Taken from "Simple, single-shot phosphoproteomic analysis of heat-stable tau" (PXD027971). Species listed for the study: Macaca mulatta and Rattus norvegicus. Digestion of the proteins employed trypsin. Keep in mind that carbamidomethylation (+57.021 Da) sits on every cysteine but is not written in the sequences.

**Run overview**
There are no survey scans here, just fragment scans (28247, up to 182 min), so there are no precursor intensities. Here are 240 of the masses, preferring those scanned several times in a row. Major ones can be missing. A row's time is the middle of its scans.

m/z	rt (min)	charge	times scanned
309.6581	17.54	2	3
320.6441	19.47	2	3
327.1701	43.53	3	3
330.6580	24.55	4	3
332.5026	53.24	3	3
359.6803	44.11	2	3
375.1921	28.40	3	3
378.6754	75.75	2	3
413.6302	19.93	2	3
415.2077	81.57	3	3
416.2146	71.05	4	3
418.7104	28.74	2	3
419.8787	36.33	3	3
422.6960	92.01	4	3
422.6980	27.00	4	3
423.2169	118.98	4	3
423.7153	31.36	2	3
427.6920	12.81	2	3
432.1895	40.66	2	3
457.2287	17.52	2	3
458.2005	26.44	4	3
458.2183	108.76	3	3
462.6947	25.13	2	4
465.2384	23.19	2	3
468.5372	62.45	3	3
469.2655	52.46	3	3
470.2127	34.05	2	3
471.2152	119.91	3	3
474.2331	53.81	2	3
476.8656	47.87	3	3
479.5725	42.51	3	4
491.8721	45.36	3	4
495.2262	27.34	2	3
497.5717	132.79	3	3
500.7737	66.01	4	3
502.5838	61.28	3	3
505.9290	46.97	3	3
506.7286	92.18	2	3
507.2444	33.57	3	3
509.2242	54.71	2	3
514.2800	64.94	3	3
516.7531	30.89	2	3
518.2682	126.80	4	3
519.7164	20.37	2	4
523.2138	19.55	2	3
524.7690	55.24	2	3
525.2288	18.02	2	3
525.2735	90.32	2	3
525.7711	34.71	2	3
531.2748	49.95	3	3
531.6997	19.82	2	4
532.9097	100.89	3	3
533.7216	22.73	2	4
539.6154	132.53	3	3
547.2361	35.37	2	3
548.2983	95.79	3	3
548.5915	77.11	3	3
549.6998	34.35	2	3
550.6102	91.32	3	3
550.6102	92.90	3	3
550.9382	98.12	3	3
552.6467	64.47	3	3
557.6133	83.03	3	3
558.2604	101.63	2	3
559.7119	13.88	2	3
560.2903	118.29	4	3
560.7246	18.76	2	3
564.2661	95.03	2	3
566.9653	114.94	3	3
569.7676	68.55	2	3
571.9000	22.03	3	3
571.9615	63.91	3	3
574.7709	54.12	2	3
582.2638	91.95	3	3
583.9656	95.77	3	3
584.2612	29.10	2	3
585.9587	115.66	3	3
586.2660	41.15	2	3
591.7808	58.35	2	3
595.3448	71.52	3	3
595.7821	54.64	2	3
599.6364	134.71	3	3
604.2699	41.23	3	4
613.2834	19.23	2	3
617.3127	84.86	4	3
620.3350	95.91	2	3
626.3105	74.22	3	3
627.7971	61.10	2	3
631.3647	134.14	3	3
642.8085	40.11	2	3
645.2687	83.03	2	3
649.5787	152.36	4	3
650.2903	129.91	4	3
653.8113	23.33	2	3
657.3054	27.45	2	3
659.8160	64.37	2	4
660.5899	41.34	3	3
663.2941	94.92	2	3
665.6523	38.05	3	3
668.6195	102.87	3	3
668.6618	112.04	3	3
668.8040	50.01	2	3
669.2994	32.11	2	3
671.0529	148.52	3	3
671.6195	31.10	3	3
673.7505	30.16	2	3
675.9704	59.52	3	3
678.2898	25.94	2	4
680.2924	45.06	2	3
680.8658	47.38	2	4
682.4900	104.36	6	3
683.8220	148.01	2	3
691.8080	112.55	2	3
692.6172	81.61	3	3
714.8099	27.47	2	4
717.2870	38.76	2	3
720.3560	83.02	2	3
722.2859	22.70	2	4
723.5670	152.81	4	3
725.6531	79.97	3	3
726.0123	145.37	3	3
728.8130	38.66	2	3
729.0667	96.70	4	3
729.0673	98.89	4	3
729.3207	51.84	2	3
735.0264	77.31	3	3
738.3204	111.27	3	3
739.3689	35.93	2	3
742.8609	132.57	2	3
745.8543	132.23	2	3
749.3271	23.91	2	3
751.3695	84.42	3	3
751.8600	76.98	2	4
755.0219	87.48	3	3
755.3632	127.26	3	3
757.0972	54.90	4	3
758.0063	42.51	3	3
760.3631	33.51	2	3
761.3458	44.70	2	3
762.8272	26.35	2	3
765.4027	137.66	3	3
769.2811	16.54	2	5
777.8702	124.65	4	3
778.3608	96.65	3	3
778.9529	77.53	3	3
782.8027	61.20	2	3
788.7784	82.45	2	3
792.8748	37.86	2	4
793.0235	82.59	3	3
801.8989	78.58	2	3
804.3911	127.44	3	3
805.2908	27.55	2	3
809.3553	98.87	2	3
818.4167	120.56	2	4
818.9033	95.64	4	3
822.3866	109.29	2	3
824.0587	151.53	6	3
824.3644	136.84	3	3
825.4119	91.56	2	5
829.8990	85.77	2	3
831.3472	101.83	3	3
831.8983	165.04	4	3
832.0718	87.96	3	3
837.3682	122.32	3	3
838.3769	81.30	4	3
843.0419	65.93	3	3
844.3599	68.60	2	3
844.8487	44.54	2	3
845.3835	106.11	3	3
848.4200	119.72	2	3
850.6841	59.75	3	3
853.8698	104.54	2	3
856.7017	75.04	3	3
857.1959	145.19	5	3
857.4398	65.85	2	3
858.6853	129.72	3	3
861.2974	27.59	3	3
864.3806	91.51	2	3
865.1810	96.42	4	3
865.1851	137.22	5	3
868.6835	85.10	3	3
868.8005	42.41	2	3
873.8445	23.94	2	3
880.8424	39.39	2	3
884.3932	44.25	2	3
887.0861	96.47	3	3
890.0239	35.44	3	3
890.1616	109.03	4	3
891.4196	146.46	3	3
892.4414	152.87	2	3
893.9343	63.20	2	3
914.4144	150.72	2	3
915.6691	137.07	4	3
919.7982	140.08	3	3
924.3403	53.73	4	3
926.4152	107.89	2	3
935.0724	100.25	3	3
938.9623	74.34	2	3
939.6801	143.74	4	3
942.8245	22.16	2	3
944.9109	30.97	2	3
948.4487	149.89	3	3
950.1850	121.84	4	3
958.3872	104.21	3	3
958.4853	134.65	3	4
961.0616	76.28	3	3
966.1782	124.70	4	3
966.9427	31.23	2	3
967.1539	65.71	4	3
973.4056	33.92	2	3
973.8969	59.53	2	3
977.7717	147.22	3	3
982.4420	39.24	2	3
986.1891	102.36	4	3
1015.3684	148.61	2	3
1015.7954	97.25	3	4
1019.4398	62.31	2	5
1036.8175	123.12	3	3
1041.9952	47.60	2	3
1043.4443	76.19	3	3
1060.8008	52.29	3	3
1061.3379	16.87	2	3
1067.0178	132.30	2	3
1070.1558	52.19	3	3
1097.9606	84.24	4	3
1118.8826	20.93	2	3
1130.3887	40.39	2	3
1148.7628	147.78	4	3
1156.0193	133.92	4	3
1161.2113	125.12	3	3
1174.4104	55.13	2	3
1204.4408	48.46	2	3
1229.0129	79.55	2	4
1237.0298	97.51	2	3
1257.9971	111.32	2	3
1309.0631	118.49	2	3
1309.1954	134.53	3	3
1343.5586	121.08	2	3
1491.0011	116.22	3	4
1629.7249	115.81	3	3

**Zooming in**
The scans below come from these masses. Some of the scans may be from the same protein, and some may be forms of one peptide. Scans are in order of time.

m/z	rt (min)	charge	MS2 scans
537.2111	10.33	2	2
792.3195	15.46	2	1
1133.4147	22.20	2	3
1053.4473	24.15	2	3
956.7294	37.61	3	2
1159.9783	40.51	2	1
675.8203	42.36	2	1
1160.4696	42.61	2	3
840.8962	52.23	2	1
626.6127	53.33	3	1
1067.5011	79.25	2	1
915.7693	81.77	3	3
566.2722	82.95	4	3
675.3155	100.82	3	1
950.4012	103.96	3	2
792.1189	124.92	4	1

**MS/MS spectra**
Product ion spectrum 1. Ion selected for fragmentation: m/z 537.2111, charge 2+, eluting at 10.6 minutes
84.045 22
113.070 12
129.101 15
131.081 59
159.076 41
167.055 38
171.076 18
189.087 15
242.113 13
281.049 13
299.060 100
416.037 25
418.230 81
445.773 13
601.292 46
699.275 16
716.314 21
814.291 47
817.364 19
Interpretation: ASTDNS(ph)PSSK, probability 0.90
Fragment ions:
418.230: y4
131.081: a2
814.291: y7
601.292: y6-H3PO4
159.076: b2
716.314: y7-H3PO4
817.364: y8-H3PO4
171.076: int. ST-H2O
699.275: y6
129.101: y1-H2O
189.087: int. ST
242.113: b3-H2O

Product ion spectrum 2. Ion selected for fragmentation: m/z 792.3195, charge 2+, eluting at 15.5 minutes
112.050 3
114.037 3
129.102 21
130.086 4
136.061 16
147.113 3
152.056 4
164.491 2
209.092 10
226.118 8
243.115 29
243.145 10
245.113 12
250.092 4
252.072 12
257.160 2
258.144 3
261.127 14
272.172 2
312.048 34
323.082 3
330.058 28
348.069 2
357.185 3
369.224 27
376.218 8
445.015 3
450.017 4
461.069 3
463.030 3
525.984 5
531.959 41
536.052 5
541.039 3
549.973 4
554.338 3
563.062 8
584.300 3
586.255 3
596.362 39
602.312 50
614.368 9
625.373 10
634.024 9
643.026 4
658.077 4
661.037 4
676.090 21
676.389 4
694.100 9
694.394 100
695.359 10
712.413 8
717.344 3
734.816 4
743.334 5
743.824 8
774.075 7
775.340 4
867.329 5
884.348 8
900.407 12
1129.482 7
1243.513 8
Interpretation: NKNNDGGS(ph)DPETQK, probability 0.99
Fragment ions:
602.312: y5
129.102: y1-H2O
900.407: y9-H3PO4
243.145: b2
376.218: y3
884.348: y7
1243.513: y12-H3PO4
226.118: b2-NH3
1129.482: y11-H3PO4
743.334: precursor-H3PO4(2+)
130.086: y1-NH3
586.255: b5
147.113: y1
584.300: y5-H2O
717.344: y6
258.144: y2-NH3
357.185: b3
257.160: y2-H2O

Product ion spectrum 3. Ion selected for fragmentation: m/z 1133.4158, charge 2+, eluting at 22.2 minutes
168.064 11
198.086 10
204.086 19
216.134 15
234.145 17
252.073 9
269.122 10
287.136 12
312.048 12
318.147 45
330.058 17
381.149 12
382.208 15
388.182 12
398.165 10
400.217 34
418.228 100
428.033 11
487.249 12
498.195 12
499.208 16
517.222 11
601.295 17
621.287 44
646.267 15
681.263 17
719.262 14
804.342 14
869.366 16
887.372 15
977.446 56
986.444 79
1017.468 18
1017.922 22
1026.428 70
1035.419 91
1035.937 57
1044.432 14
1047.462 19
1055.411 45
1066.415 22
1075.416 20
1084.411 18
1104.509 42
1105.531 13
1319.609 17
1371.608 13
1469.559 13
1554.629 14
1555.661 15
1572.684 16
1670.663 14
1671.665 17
Interpretation: AGSAETESAT(ph)KAS(ph)TDNS(ph)PSSK, probability 0.25 or AGSAETES(ph)ATKAS(ph)TDNS(ph)PSSK, probability 0.20 or AGSAETESAT(ph)KAS(ph)TDNSPS(ph)SK, probability 0.10 or AGSAETESAT(ph)KAST(ph)DNS(ph)PSSK, probability 0.10
Same sequence; the site is what is uncertain.
Fragment ions for the first candidate:
418.228: y4
1055.411: y10-H3PO4
400.217: y4-H2O
1084.411: precursor-H3PO4(2+)
601.295: y6-H3PO4
681.263: y6-H2O
234.145: y2
499.208: b6-H2O
646.267: b7
216.134: y2-H2O
887.372: b10-H3PO4
804.342: b9
1469.559: b15-H3PO4
487.249: y5-H3PO4
287.136: b4
517.222: b6
198.086: b3-H2O
398.165: b5-H2O
269.122: b4-H2O

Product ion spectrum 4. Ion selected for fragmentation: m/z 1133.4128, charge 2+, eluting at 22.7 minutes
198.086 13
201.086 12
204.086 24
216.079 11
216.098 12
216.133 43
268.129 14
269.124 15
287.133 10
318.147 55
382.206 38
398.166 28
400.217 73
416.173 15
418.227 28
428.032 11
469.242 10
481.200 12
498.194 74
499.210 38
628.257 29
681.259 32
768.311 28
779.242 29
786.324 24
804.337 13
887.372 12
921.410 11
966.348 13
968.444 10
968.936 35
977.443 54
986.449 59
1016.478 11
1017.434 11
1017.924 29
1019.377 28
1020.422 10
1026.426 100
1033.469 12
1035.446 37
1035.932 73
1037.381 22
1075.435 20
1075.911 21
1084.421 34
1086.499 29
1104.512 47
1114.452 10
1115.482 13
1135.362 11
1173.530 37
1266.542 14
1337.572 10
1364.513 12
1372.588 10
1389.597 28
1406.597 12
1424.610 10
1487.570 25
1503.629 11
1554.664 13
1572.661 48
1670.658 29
Interpretation: AGSAETESATKAS(ph)TDNS(ph)PSS(ph)K, probability 0.70 or AGSAETESATKAST(ph)DNS(ph)PSS(ph)K, probability 0.15 or AGSAETESATKAS(ph)TDNS(ph)PS(ph)SK, probability 0.10
Same sequence; the site is what is uncertain.
Fragment ions for the first candidate:
498.194: y4
400.217: y4-H3PO4
1104.512: b12
216.133: y2-H3PO4
499.210: b6-H2O
1173.530: b13-H3PO4
1084.421: precursor-H3PO4(2+)
681.259: y6-H3PO4
628.257: b7-H2O
1670.658: b17-H3PO4
779.242: y6
1086.499: b12-H2O
398.166: b5-H2O
1389.597: b15-H3PO4
1487.570: b15
786.324: b9-H2O
416.173: b5
269.124: b4-H2O
198.086: b3-H2O
804.337: b9
216.098: b3
1364.513: y12-H3PO4
887.372: b10-H2O
1033.469: b11
201.086: int. AE
1503.629: b16-H3PO4
1135.362: y10-H3PO4
287.133: b4
1372.588: b14

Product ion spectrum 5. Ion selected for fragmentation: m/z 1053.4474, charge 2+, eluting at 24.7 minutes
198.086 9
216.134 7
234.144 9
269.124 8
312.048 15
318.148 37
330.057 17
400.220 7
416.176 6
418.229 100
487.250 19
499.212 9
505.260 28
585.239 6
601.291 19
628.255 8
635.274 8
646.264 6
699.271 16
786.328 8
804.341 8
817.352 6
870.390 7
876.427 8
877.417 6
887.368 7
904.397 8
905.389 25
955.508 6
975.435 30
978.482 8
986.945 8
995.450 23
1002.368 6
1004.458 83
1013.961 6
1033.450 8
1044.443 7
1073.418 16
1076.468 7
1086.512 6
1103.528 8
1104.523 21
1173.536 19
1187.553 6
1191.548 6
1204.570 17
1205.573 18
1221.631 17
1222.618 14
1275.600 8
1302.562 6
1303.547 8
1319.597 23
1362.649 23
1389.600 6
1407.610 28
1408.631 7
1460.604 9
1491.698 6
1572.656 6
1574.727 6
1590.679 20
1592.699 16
Compared with scan 1, the neutral mass is about 1032.47 Da heavier. The peaks in common include scan 1's y4 and y6. Moved by the same mass: scan 1's b2 to 1191.548 (b13 here).
Interpretation: AGSAETESATKASTDNS(ph)PSSK, probability 0.99
Fragment ions:
418.229: y4
1004.458: precursor-H3PO4(2+)
975.435: y10-H3PO4
1407.610: b15
905.389: b10
1362.649: y14-H3PO4
1104.523: b12
1590.679: b17-H3PO4
487.250: y5-H3PO4
601.291: y6-H3PO4
1173.536: b13-H2O
1205.573: y12-H3PO4 iso1
1204.570: y12-H3PO4
1073.418: y10
699.271: y6
1460.604: y14
198.086: b3-H2O
234.144: y2
499.212: b6-H2O
269.124: b4-H2O
904.397: y9-H3PO4
1103.528: y11-H3PO4
786.328: b9-H2O
628.255: b7-H2O
804.341: b9
1275.600: y13-H3PO4
1044.443: precursor-H2O(2+)
400.220: y4-H2O
216.134: y2-H2O
887.368: b10-H2O
1191.548: b13
1491.698: y15-H3PO4
1086.512: b12-H2O
416.176: b5
1002.368: y9
585.239: y5
1389.600: b15-H2O
1572.656: y15-NH3
1302.562: y12
646.264: b7

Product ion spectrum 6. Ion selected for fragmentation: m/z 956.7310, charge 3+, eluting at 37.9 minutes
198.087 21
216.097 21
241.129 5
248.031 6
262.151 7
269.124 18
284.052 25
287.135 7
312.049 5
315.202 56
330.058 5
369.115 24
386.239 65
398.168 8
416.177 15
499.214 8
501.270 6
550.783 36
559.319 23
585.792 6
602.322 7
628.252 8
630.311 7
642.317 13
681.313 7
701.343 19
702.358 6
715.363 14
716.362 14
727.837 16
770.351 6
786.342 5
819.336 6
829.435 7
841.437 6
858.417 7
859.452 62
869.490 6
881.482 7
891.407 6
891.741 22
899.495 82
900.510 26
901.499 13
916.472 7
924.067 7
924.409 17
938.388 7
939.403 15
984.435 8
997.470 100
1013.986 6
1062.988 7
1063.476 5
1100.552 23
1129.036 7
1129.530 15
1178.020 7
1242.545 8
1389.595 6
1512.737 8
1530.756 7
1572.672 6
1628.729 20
Interpretation: AGSAETESATKAS(ph)TDNS(ph)PSSKAEDAPAK, probability 0.35 or AGSAETES(ph)ATKASTDNS(ph)PSSKAEDAPAK, probability 0.25 or AGSAETESAT(ph)KASTDNS(ph)PSSKAEDAPAK, probability 0.15 or AGSAETESATKAST(ph)DNS(ph)PSSKAEDAPAK, probability 0.15
Same sequence; the site is what is uncertain.
Fragment ions for the first candidate:
386.239: y4
315.202: y3
550.783: y11(2+)
1100.552: y11
198.087: b3-H2O
216.097: b3
701.343: y7
269.124: b4-H2O
924.409: precursor-H3PO4(3+) iso1
416.177: b5
642.317: y13-H3PO4(2+)
499.214: b6-H2O
398.168: b5-H2O
1242.545: y24-H3PO4(2+)
628.252: b7-H2O
924.067: precursor-H3PO4(3+)
1178.020: y23-H3PO4(2+)
829.435: y8
630.311: y6
916.472: y9
287.135: b4
501.270: y5

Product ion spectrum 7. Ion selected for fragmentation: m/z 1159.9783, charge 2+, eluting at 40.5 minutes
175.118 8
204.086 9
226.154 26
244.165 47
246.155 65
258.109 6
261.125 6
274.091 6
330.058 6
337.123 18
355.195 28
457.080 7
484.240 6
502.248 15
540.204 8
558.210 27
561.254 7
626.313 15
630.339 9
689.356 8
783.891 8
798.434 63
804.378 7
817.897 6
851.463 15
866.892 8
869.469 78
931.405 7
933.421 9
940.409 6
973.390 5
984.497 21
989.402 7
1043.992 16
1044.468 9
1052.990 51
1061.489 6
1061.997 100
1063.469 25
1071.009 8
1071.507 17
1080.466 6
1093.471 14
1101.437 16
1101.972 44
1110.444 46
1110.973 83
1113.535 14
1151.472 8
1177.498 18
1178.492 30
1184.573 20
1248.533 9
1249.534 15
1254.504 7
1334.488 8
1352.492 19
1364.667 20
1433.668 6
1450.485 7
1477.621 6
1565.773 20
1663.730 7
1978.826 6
Interpretation: ASTDNS(ph)PSS(ph)KAEDAPAKEEPK, probability 0.45 or ASTDNS(ph)PS(ph)SKAEDAPAKEEPK, probability 0.40 or AS(ph)TDNSPS(ph)SKAEDAPAKEEPK, probability 0.05
Same sequence; the site is what is uncertain.
Fragment ions for the first candidate:
1110.973: precursor-H3PO4(2+)
869.469: y8
798.434: y7
244.165: y2
355.195: y3-H2O
558.210: b6-H3PO4
226.154: y2-H2O
984.497: y9
1565.773: y15-H3PO4
1184.573: y11
1352.492: b13-H3PO4
502.248: y4
851.463: y8-H2O
1113.535: y10
630.339: y5
866.892: y16-H3PO4(2+)
1450.485: b13
989.402: b19-H3PO4(2+)
484.240: y4-H2O

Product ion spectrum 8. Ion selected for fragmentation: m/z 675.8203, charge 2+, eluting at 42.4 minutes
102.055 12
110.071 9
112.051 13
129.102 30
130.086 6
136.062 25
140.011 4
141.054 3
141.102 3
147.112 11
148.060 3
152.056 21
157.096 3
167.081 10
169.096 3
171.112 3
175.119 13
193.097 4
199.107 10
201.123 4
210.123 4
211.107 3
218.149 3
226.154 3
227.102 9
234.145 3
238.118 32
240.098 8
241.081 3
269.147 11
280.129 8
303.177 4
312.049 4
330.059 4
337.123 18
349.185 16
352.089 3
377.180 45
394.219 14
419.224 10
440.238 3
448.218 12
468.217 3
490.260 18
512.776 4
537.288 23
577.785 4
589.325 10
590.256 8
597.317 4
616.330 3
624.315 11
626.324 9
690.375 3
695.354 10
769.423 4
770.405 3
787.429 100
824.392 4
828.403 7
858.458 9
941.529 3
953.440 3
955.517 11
Interpretation: EVS(ph)PAPTVAGQSK, probability 0.99
Fragment ions:
787.429: y8
129.102: y1-H2O
490.260: y5
394.219: y8(2+)
102.055: a1
955.517: y10
147.112: y1
419.224: y4
589.325: y6
858.458: y9
130.086: y1-NH3
512.776: y11-H3PO4(2+)
769.423: y8-H2O
201.123: a2
690.375: y7
234.145: y2
770.405: y8-NH3
211.107: b2-H2O

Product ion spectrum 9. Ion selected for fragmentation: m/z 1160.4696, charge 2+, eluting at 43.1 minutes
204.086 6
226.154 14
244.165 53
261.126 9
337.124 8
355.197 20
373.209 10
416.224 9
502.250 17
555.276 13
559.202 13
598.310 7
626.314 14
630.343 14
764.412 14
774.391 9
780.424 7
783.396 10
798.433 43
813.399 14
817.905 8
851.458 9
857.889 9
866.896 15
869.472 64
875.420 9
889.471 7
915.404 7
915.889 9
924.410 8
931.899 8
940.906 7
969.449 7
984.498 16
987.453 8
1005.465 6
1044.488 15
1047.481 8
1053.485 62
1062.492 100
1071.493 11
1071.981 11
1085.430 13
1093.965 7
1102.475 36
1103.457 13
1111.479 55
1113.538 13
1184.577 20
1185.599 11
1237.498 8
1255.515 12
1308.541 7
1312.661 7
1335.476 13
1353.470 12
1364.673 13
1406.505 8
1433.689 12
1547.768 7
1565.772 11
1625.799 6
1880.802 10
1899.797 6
Interpretation: ASTDNS(ph)PS(ph)SKAEDAPAKEEPK with an M+1 precursor, probability 0.35 or ASTDNS(ph)PSS(ph)KAEDAPAKEEPK with an M+1 precursor, probability 0.30 or AS(ph)TDN(deam)SPS(ph)SKAEDAPAKEEPK, probability 0.30
Fragment ions for the first candidate:
869.472: y8
244.165: y2
798.433: y7
355.197: y3-H2O
1184.577: y11
502.250: y4
984.498: y9
866.896: y16-H3PO4(2+)
226.154: y2-H2O
630.343: y5
555.276: int. PAKEE
1113.538: y10
1565.772: y15-H3PO4
783.396: y15-H3PO4(2+)
373.209: y3
915.889: y16(2+)
851.458: y8-H2O
780.424: y7-H2O
1312.661: y12

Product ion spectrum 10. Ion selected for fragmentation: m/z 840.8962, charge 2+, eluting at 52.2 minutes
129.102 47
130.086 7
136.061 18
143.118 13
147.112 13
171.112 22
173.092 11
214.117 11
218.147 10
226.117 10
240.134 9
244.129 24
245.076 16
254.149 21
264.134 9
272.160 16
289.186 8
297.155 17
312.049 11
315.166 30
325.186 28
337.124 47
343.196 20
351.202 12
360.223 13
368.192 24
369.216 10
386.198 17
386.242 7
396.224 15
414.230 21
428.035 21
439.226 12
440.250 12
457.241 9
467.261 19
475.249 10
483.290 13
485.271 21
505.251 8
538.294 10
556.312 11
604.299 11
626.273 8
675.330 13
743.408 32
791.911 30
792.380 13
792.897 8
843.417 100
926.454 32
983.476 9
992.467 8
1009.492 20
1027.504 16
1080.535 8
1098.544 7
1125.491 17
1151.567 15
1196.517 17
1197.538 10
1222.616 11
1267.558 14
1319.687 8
Interpretation: AVTAAAATT(ph)PAAEDAAAK, probability 0.95
Fragment ions:
843.417: y9
129.102: y1-H2O
926.454: y10-H3PO4
791.911: precursor-H3PO4(2+)
315.166: int. TAAA
325.186: b4-H2O
244.129: int. TAA
171.112: b2
254.149: b3-H2O
485.271: b6
414.230: b5
343.196: b4
467.261: b6-H2O
1196.517: y12
1125.491: y11
272.160: b3
245.076: int. ED
1027.504: y11-H3PO4
396.224: b5-H2O
1267.558: y13
143.118: a2
675.330: y7
360.223: y4
147.112: y1
173.092: int. TA
556.312: b7
604.299: y6
214.117: int. AAA
475.249: y5
538.294: b7-H2O
226.117: int. TAA-H2O
218.147: y2
457.241: y5-H2O
240.134: int. PAA
289.186: y3
130.086: y1-NH3
386.242: a5
1098.544: y12-H3PO4

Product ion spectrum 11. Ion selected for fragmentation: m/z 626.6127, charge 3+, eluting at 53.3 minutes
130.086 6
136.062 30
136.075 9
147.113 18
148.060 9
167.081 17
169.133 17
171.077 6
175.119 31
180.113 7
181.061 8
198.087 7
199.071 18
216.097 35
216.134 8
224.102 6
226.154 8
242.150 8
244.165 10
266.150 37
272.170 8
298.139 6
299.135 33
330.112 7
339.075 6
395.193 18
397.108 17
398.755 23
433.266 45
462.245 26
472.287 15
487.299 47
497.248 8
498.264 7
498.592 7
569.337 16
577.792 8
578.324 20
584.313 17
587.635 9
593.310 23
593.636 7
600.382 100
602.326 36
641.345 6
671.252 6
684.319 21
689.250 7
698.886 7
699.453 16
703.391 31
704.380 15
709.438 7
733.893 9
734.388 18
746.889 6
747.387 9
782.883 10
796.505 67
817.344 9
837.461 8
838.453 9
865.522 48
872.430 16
Interpretation: TNT(ph)MNGSKS(ph)PVISRPK with an M+1 precursor, probability 0.85 or TNT(ph)MN(deam)GS(ph)KSPVISRPK, probability 0.05
Fragment ions for the first candidate:
600.382: y5
796.505: y7
865.522: y8-H3PO4
487.299: y4
433.266: y8-H3PO4(2+)
216.097: b2
299.135: b3-H3PO4
398.755: y7(2+)
199.071: b2-NH3
147.113: y1
397.108: b3
699.453: y6
569.337: y11-H3PO4(2+)
244.165: y2
817.344: b14(2+)
216.134: int. SK
226.154: y2-H2O
198.087: b2-H2O
130.086: y1-NH3

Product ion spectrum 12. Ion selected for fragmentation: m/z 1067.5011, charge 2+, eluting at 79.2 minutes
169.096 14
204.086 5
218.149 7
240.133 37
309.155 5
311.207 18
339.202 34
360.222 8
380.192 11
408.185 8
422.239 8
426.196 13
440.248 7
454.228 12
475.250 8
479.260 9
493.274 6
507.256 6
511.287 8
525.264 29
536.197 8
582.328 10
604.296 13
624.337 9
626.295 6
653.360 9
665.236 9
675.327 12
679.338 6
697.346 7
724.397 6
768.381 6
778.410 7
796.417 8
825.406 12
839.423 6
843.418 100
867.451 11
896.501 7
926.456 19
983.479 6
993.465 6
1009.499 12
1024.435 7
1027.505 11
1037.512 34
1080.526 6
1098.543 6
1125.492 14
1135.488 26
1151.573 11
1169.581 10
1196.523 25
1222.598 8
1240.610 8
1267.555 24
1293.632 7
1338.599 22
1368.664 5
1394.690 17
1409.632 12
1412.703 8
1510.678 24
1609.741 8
Against scan 10, this peptide measures about 453.21 Da heavier. Shared peaks include that scan's y4, y5, y6, y7, y9, y11, y12 and y13. Shifted by that mass: that scan's b2 to 624.337 (b7 here), b4 to 796.417 (b9 here), b5 to 867.451 (b10 here).
Interpretation: ADVPAAVTAAAATT(ph)PAAEDAAAK, probability 0.99
Fragment ions:
843.418: y9
240.133: int. PAA
339.202: int. VPAA
525.264: b6
1196.523: y12
1267.555: y13
1510.678: y16
1338.599: y14
926.456: y10-H3PO4
1125.492: y11
169.096: int. PA
604.296: y6
1409.632: y15
675.327: y7
454.228: b5
825.406: y9-H2O
867.451: b10
1027.505: y11-H3PO4
1169.581: y13-H3PO4
624.337: b7
360.222: y4
511.287: int. PAAVTA
1609.741: y17
796.417: b9
1240.610: y14-H3PO4
1412.703: y16-H3PO4
475.250: y5
1024.435: y10
440.248: int. PAAVT
218.149: y2
778.410: b9-H2O
1098.543: y12-H3PO4
507.256: b6-H2O

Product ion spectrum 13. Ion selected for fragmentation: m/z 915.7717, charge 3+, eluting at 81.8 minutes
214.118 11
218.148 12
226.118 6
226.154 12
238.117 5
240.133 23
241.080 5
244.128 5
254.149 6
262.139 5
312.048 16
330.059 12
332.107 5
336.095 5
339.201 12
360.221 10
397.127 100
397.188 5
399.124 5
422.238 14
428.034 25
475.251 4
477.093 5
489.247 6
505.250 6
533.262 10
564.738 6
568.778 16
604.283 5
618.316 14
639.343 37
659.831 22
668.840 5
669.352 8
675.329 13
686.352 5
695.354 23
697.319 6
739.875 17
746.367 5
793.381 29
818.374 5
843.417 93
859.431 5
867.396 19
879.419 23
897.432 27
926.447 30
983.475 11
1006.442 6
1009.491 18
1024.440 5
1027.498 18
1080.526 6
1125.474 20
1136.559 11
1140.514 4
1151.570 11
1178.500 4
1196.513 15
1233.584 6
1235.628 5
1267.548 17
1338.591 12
Against scan 12, this peptide measures about 611.31 Da heavier. Shared peaks include scan 12's y6, y7, y9, y10, y11, y12, y13 and y14. Moved by the same mass: scan 12's b6 to 1136.559 (b11 here), b7 to 1235.628 (b12 here).
Interpretation: EEPKQADVPAAVTAAAATT(ph)PAAEDAAAK, probability 0.98
Fragment ions:
843.417: y9
639.343: int. PKQADV
926.447: y10-H3PO4
897.432: b8
695.354: b14-H2O(2+)
240.133: int. PAA
879.419: b8-H2O
659.831: b13-H2O(2+)
1125.474: y11
867.396: y19-H2O(2+)
1027.498: y11-H3PO4
1267.548: y13
739.875: b15(2+)
568.778: b11(2+)
1196.513: y12
618.316: b12(2+)
675.329: y7
1338.591: y14
218.148: y2
339.201: int. VPAA
226.154: int. PK
1136.559: b11
214.118: int. AAA
360.221: y4
533.262: b10(2+)
226.118: int. TAA-H2O
746.367: y8
244.128: int. TAA
1235.628: b12
604.283: y6
668.840: b13(2+)
241.080: b2-H2O
1024.440: y10
1178.500: y12-H2O
475.251: y5

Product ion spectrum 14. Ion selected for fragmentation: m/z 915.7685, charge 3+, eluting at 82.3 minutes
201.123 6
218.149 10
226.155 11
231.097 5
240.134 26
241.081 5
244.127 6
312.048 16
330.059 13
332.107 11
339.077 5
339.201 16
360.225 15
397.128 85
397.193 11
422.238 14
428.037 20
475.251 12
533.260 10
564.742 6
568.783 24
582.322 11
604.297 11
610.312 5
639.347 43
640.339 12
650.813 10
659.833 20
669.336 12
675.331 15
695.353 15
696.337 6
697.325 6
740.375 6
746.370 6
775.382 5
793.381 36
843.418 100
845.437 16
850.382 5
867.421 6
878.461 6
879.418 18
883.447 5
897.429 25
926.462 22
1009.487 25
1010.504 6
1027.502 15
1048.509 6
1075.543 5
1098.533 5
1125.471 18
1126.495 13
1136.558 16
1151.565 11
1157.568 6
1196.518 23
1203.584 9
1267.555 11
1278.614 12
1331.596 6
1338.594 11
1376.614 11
The same precursor as scan 13. Shared peaks include scan 13's y6, y7, y8, y9, y11, y12, y13 and y14.
Interpretation: EEPKQADVPAAVTAAAATT(ph)PAAEDAAAK, probability 0.95
Fragment ions:
843.418: y9
639.347: int. PKQADV
240.134: int. PAA
897.429: b8
568.783: b11(2+)
1196.518: y12
926.462: y10-H3PO4
659.833: b13-H2O(2+)
879.418: b8-H2O
1125.471: y11
1136.558: b11
339.201: int. VPAA
360.225: y4
675.331: y7
695.353: b14-H2O(2+)
1027.502: y11-H3PO4
475.251: y5
604.297: y6
1338.594: y14
226.155: int. PK
1267.555: y13
218.149: y2
533.260: b10(2+)
244.127: int. TAA
1048.509: b10-NH3
867.421: y19-H2O(2+)
746.370: y8
201.123: y2-NH3
1098.533: y12-H3PO4
241.081: b2-H2O
231.097: a2

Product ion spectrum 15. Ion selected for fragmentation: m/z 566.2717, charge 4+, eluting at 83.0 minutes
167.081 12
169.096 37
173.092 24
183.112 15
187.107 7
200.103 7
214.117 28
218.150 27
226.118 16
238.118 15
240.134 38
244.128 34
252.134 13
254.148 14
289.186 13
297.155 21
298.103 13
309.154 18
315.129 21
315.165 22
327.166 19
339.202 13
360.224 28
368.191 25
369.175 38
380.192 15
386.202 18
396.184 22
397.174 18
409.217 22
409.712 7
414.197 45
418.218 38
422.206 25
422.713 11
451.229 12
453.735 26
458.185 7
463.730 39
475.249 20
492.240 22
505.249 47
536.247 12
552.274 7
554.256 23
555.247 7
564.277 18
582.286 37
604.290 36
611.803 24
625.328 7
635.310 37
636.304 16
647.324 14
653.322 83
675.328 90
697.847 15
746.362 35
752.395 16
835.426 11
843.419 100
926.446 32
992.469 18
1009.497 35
Against scan 12, the neutral mass is about 128.07 Da heavier. Shared peaks include that scan's y2, y4, y5, y6, y7 and y9. Moved by the same mass: that scan's b5 to 582.286 (b6 here), b6 to 653.322 (b7 here), b7 to 752.395 (b8 here).
Interpretation: QADVPAAVTAAAATT(ph)PAAEDAAAK, probability 0.75 or QADVPAAVT(ph)AAAATTPAAEDAAAK, probability 0.20
Same sequence; the site is what is uncertain.
Fragment ions for the first candidate:
843.419: y9
675.328: y7
653.322: b7
414.197: b4
463.730: y10-H3PO4(2+)
240.134: int. PAA
369.175: int. PAAE
169.096: int. PA
635.310: b7-H2O
582.286: b6
604.290: y6
746.362: y8
244.128: int. TAA
926.446: y10-H3PO4
360.224: y4
214.117: int. AAA
218.150: y2
422.206: y9(2+)
173.092: int. TA
396.184: b4-H2O
315.165: int. TAAA
315.129: b3
475.249: y5
397.174: b4-NH3
564.277: b6-H2O
386.202: a4
226.118: int. TAA-H2O
636.304: b7-NH3
752.395: b8
289.186: y3
298.103: b3-NH3
339.202: int. VPAA
835.426: b9-H2O
625.328: a7
200.103: b2

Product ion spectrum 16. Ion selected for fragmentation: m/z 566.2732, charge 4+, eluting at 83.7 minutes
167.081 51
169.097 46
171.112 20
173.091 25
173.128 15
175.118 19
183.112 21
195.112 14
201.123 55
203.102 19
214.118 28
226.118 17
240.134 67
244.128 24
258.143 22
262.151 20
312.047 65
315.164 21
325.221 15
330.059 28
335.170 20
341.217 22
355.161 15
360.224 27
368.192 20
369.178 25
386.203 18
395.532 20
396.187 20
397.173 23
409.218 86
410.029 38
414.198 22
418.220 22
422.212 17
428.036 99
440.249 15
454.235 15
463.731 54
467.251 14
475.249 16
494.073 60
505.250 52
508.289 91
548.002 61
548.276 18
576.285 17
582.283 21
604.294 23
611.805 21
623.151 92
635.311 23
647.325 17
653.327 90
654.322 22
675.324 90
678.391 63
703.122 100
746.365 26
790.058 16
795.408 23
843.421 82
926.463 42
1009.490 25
Relative to scan 12, this peptide measures about 128.08 Da heavier. Shared peaks include that scan's y4, y5, y6, y7 and y9. Moved by the same mass: scan 12's b6 to 653.327 (b7 here).
Interpretation: QADVPAAVTAAAATT(ph)PAAEDAAAK, probability 0.60 or QADVPAAVT(ph)AAAATTPAAEDAAAK, probability 0.25
Same sequence; the site is what is uncertain.
Fragment ions for the first candidate:
675.324: y7
653.327: b7
843.421: y9
240.134: int. PAA
201.123: y2-NH3
463.731: y10-H3PO4(2+)
926.463: y10-H3PO4
214.118: int. AAA
360.224: y4
746.365: y8
369.178: int. PAAE
244.128: int. TAA
635.311: b7-H2O
397.173: b4-NH3
604.294: y6
414.198: b4
315.164: int. TAAA
582.283: b6
396.187: b4-H2O
386.203: a4
422.212: y9(2+)
226.118: int. TAA-H2O
475.249: y5
440.249: int. PAAVT

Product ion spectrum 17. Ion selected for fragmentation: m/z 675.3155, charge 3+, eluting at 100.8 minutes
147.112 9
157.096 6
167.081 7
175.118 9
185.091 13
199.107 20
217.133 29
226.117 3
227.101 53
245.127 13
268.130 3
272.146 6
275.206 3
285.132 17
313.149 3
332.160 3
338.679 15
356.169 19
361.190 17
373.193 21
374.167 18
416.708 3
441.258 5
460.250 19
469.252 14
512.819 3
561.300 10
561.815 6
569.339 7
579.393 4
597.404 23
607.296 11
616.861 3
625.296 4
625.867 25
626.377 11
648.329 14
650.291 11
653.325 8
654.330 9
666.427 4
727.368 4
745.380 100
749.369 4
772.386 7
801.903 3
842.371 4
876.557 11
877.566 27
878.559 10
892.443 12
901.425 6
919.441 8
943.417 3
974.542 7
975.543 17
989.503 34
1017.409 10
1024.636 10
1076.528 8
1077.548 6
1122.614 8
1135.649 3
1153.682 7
Interpretation: FHALSS(ph)PQSPFPSTPTSR, probability 0.75 or FHALS(ph)SPQSPFPSTPTSR, probability 0.20
Same sequence; the site is what is uncertain.
Fragment ions for the first candidate:
745.380: y7
989.503: y9
373.193: y7(2+)
356.169: b3
460.250: y4
285.132: b2
469.252: b4
648.329: y6
245.127: y2-NH3
892.443: y8
1017.409: b9-H2O
561.300: y5
175.118: y1
1076.528: y10
272.146: y5-H2O(2+)
441.258: a4
625.296: b6-H3PO4
727.368: y7-H2O
332.160: int. SPF
313.149: int. PQS

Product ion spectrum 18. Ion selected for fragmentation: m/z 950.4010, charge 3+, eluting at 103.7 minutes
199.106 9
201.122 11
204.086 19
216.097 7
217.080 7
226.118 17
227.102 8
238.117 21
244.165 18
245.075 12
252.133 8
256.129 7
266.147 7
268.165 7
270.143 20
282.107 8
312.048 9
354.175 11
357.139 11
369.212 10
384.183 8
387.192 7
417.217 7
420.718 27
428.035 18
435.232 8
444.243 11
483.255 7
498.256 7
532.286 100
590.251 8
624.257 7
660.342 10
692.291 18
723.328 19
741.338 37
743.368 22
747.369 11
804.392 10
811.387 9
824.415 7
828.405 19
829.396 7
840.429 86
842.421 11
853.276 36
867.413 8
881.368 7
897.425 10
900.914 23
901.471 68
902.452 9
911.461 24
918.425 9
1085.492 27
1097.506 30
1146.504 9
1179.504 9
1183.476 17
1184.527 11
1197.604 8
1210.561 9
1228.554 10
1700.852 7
Interpretation: TVSVEGDAPGSDLST(ph)AVDS(ph)PGSQPPYR, probability 0.30 or TVS(ph)VEGDAPGSDLSTAVDS(ph)PGSQPPYR, probability 0.25 or TVSVEGDAPGSDLS(ph)TAVDS(ph)PGSQPPYR, probability 0.20 or TVSVEGDAPGS(ph)DLSTAVDS(ph)PGSQPPYR, probability 0.05
Same sequence; the site is what is uncertain.
Fragment ions for the first candidate:
532.286: y4
741.338: b8-H2O
1085.492: y10-H3PO4
270.143: b3-H2O
1183.476: y10
226.118: int. APG
747.369: y6
357.139: int. PGSD
201.122: b2
660.342: y5
804.392: y7
1228.554: b13
369.212: b4-H2O
1210.561: b13-H2O
435.232: y3
498.256: b5-H2O

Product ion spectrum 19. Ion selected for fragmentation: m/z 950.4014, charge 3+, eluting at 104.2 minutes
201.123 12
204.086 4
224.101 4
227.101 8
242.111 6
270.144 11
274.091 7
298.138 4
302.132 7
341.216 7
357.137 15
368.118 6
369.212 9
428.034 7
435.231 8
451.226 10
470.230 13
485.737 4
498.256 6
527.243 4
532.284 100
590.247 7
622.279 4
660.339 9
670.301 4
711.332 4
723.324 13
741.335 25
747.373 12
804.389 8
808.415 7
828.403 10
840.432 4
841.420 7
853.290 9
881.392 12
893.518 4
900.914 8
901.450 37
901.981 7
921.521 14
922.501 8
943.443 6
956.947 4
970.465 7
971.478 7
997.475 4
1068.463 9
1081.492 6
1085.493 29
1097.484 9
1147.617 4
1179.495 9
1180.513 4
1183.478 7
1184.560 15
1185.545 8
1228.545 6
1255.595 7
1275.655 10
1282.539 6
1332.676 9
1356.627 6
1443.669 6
Interpretation: TVS(ph)VEGDAPGSDLSTAVDS(ph)PGSQPPYR, probability 0.95
Fragment ions:
532.284: y4
901.450: y8
1085.493: y10-H3PO4
741.335: b8-H3PO4
1184.560: y11-H3PO4
357.137: int. PGSD
747.373: y6
201.123: b2
270.144: b3-H3PO4
451.226: y8(2+)
1068.463: y9
660.339: y5
369.212: b4-H3PO4
1097.484: b12-H3PO4
435.231: y3
804.389: y7
970.465: y9-H3PO4
1255.595: y12-H3PO4
1183.478: y10
1282.539: y11
498.256: b5-H3PO4
1443.669: y14-H3PO4
368.118: b3
242.111: int. PGS
1356.627: y13-H3PO4
485.737: y9-H3PO4(2+)
956.947: y19-H3PO4(2+)
224.101: int. PGS-H2O
670.301: b7-H3PO4

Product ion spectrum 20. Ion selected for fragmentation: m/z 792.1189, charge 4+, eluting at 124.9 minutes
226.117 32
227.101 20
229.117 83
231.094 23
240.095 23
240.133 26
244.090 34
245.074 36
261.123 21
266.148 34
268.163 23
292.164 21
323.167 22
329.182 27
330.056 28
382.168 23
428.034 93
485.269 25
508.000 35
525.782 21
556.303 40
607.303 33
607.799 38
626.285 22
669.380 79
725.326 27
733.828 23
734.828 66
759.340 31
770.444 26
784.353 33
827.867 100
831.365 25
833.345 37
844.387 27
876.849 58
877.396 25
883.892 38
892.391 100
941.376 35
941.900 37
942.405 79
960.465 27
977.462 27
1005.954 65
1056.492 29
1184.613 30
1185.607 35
Interpretation: no peptide assigned

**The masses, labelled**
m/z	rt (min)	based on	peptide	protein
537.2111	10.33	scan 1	ASTDNS(ph)PSSK	Neuromodulin (G7MKD0)
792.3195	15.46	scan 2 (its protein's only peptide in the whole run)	NKNNDGGS(ph)DPETQK	WBP4 (rests on one peptide)
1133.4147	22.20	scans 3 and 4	AGSAETESATKAS(ph)TDNS(ph)PSS(ph)K (site uncertain)	Neuromodulin (G7MKD0)
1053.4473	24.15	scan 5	AGSAETESATKASTDNS(ph)PSSK	Neuromodulin (G7MKD0)
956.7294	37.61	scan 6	AGSAETESATKAS(ph)TDNS(ph)PSSKAEDAPAK (site uncertain)	Neuromodulin (G7MKD0)
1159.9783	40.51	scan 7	ASTDNS(ph)PSS(ph)KAEDAPAKEEPK (site uncertain)	Neuromodulin (G7MKD0)
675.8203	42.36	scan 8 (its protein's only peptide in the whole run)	EVS(ph)PAPTVAGQSK	SIPA1L3 (rests on one peptide)
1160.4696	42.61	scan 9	ASTDNS(ph)PS(ph)SKAEDAPAKEEPK with an M+1 precursor (modification uncertain)	Neuromodulin (G7MKD0)
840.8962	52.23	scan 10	AVTAAAATT(ph)PAAEDAAAK	Neuromodulin (G7MKD0)
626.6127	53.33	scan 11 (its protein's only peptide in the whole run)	TNT(ph)MNGSKS(ph)PVISRPK with an M+1 precursor (modification uncertain)	ENAH (rests on one peptide)
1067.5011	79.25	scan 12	ADVPAAVTAAAATT(ph)PAAEDAAAK	Neuromodulin (G7MKD0)
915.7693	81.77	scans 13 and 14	EEPKQADVPAAVTAAAATT(ph)PAAEDAAAK	Neuromodulin (G7MKD0)
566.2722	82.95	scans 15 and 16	QADVPAAVTAAAATT(ph)PAAEDAAAK (site uncertain)	Neuromodulin (G7MKD0)
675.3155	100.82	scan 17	FHALSS(ph)PQSPFPSTPTSR (site uncertain)	SIPA1L1
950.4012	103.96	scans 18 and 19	TVS(ph)VEGDAPGSDLSTAVDS(ph)PGSQPPYR	IQSEC2
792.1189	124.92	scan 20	unassigned	-

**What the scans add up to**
- Scans 1, 4, 5, 6, 7, 9, 10, 12, 13, 14, 15 and 16: 8 peptides of Neuromodulin (EGK_11312, G7MKD0). These scans cover residues 172-227 of its 275 residues. Scan 3 may belong here too.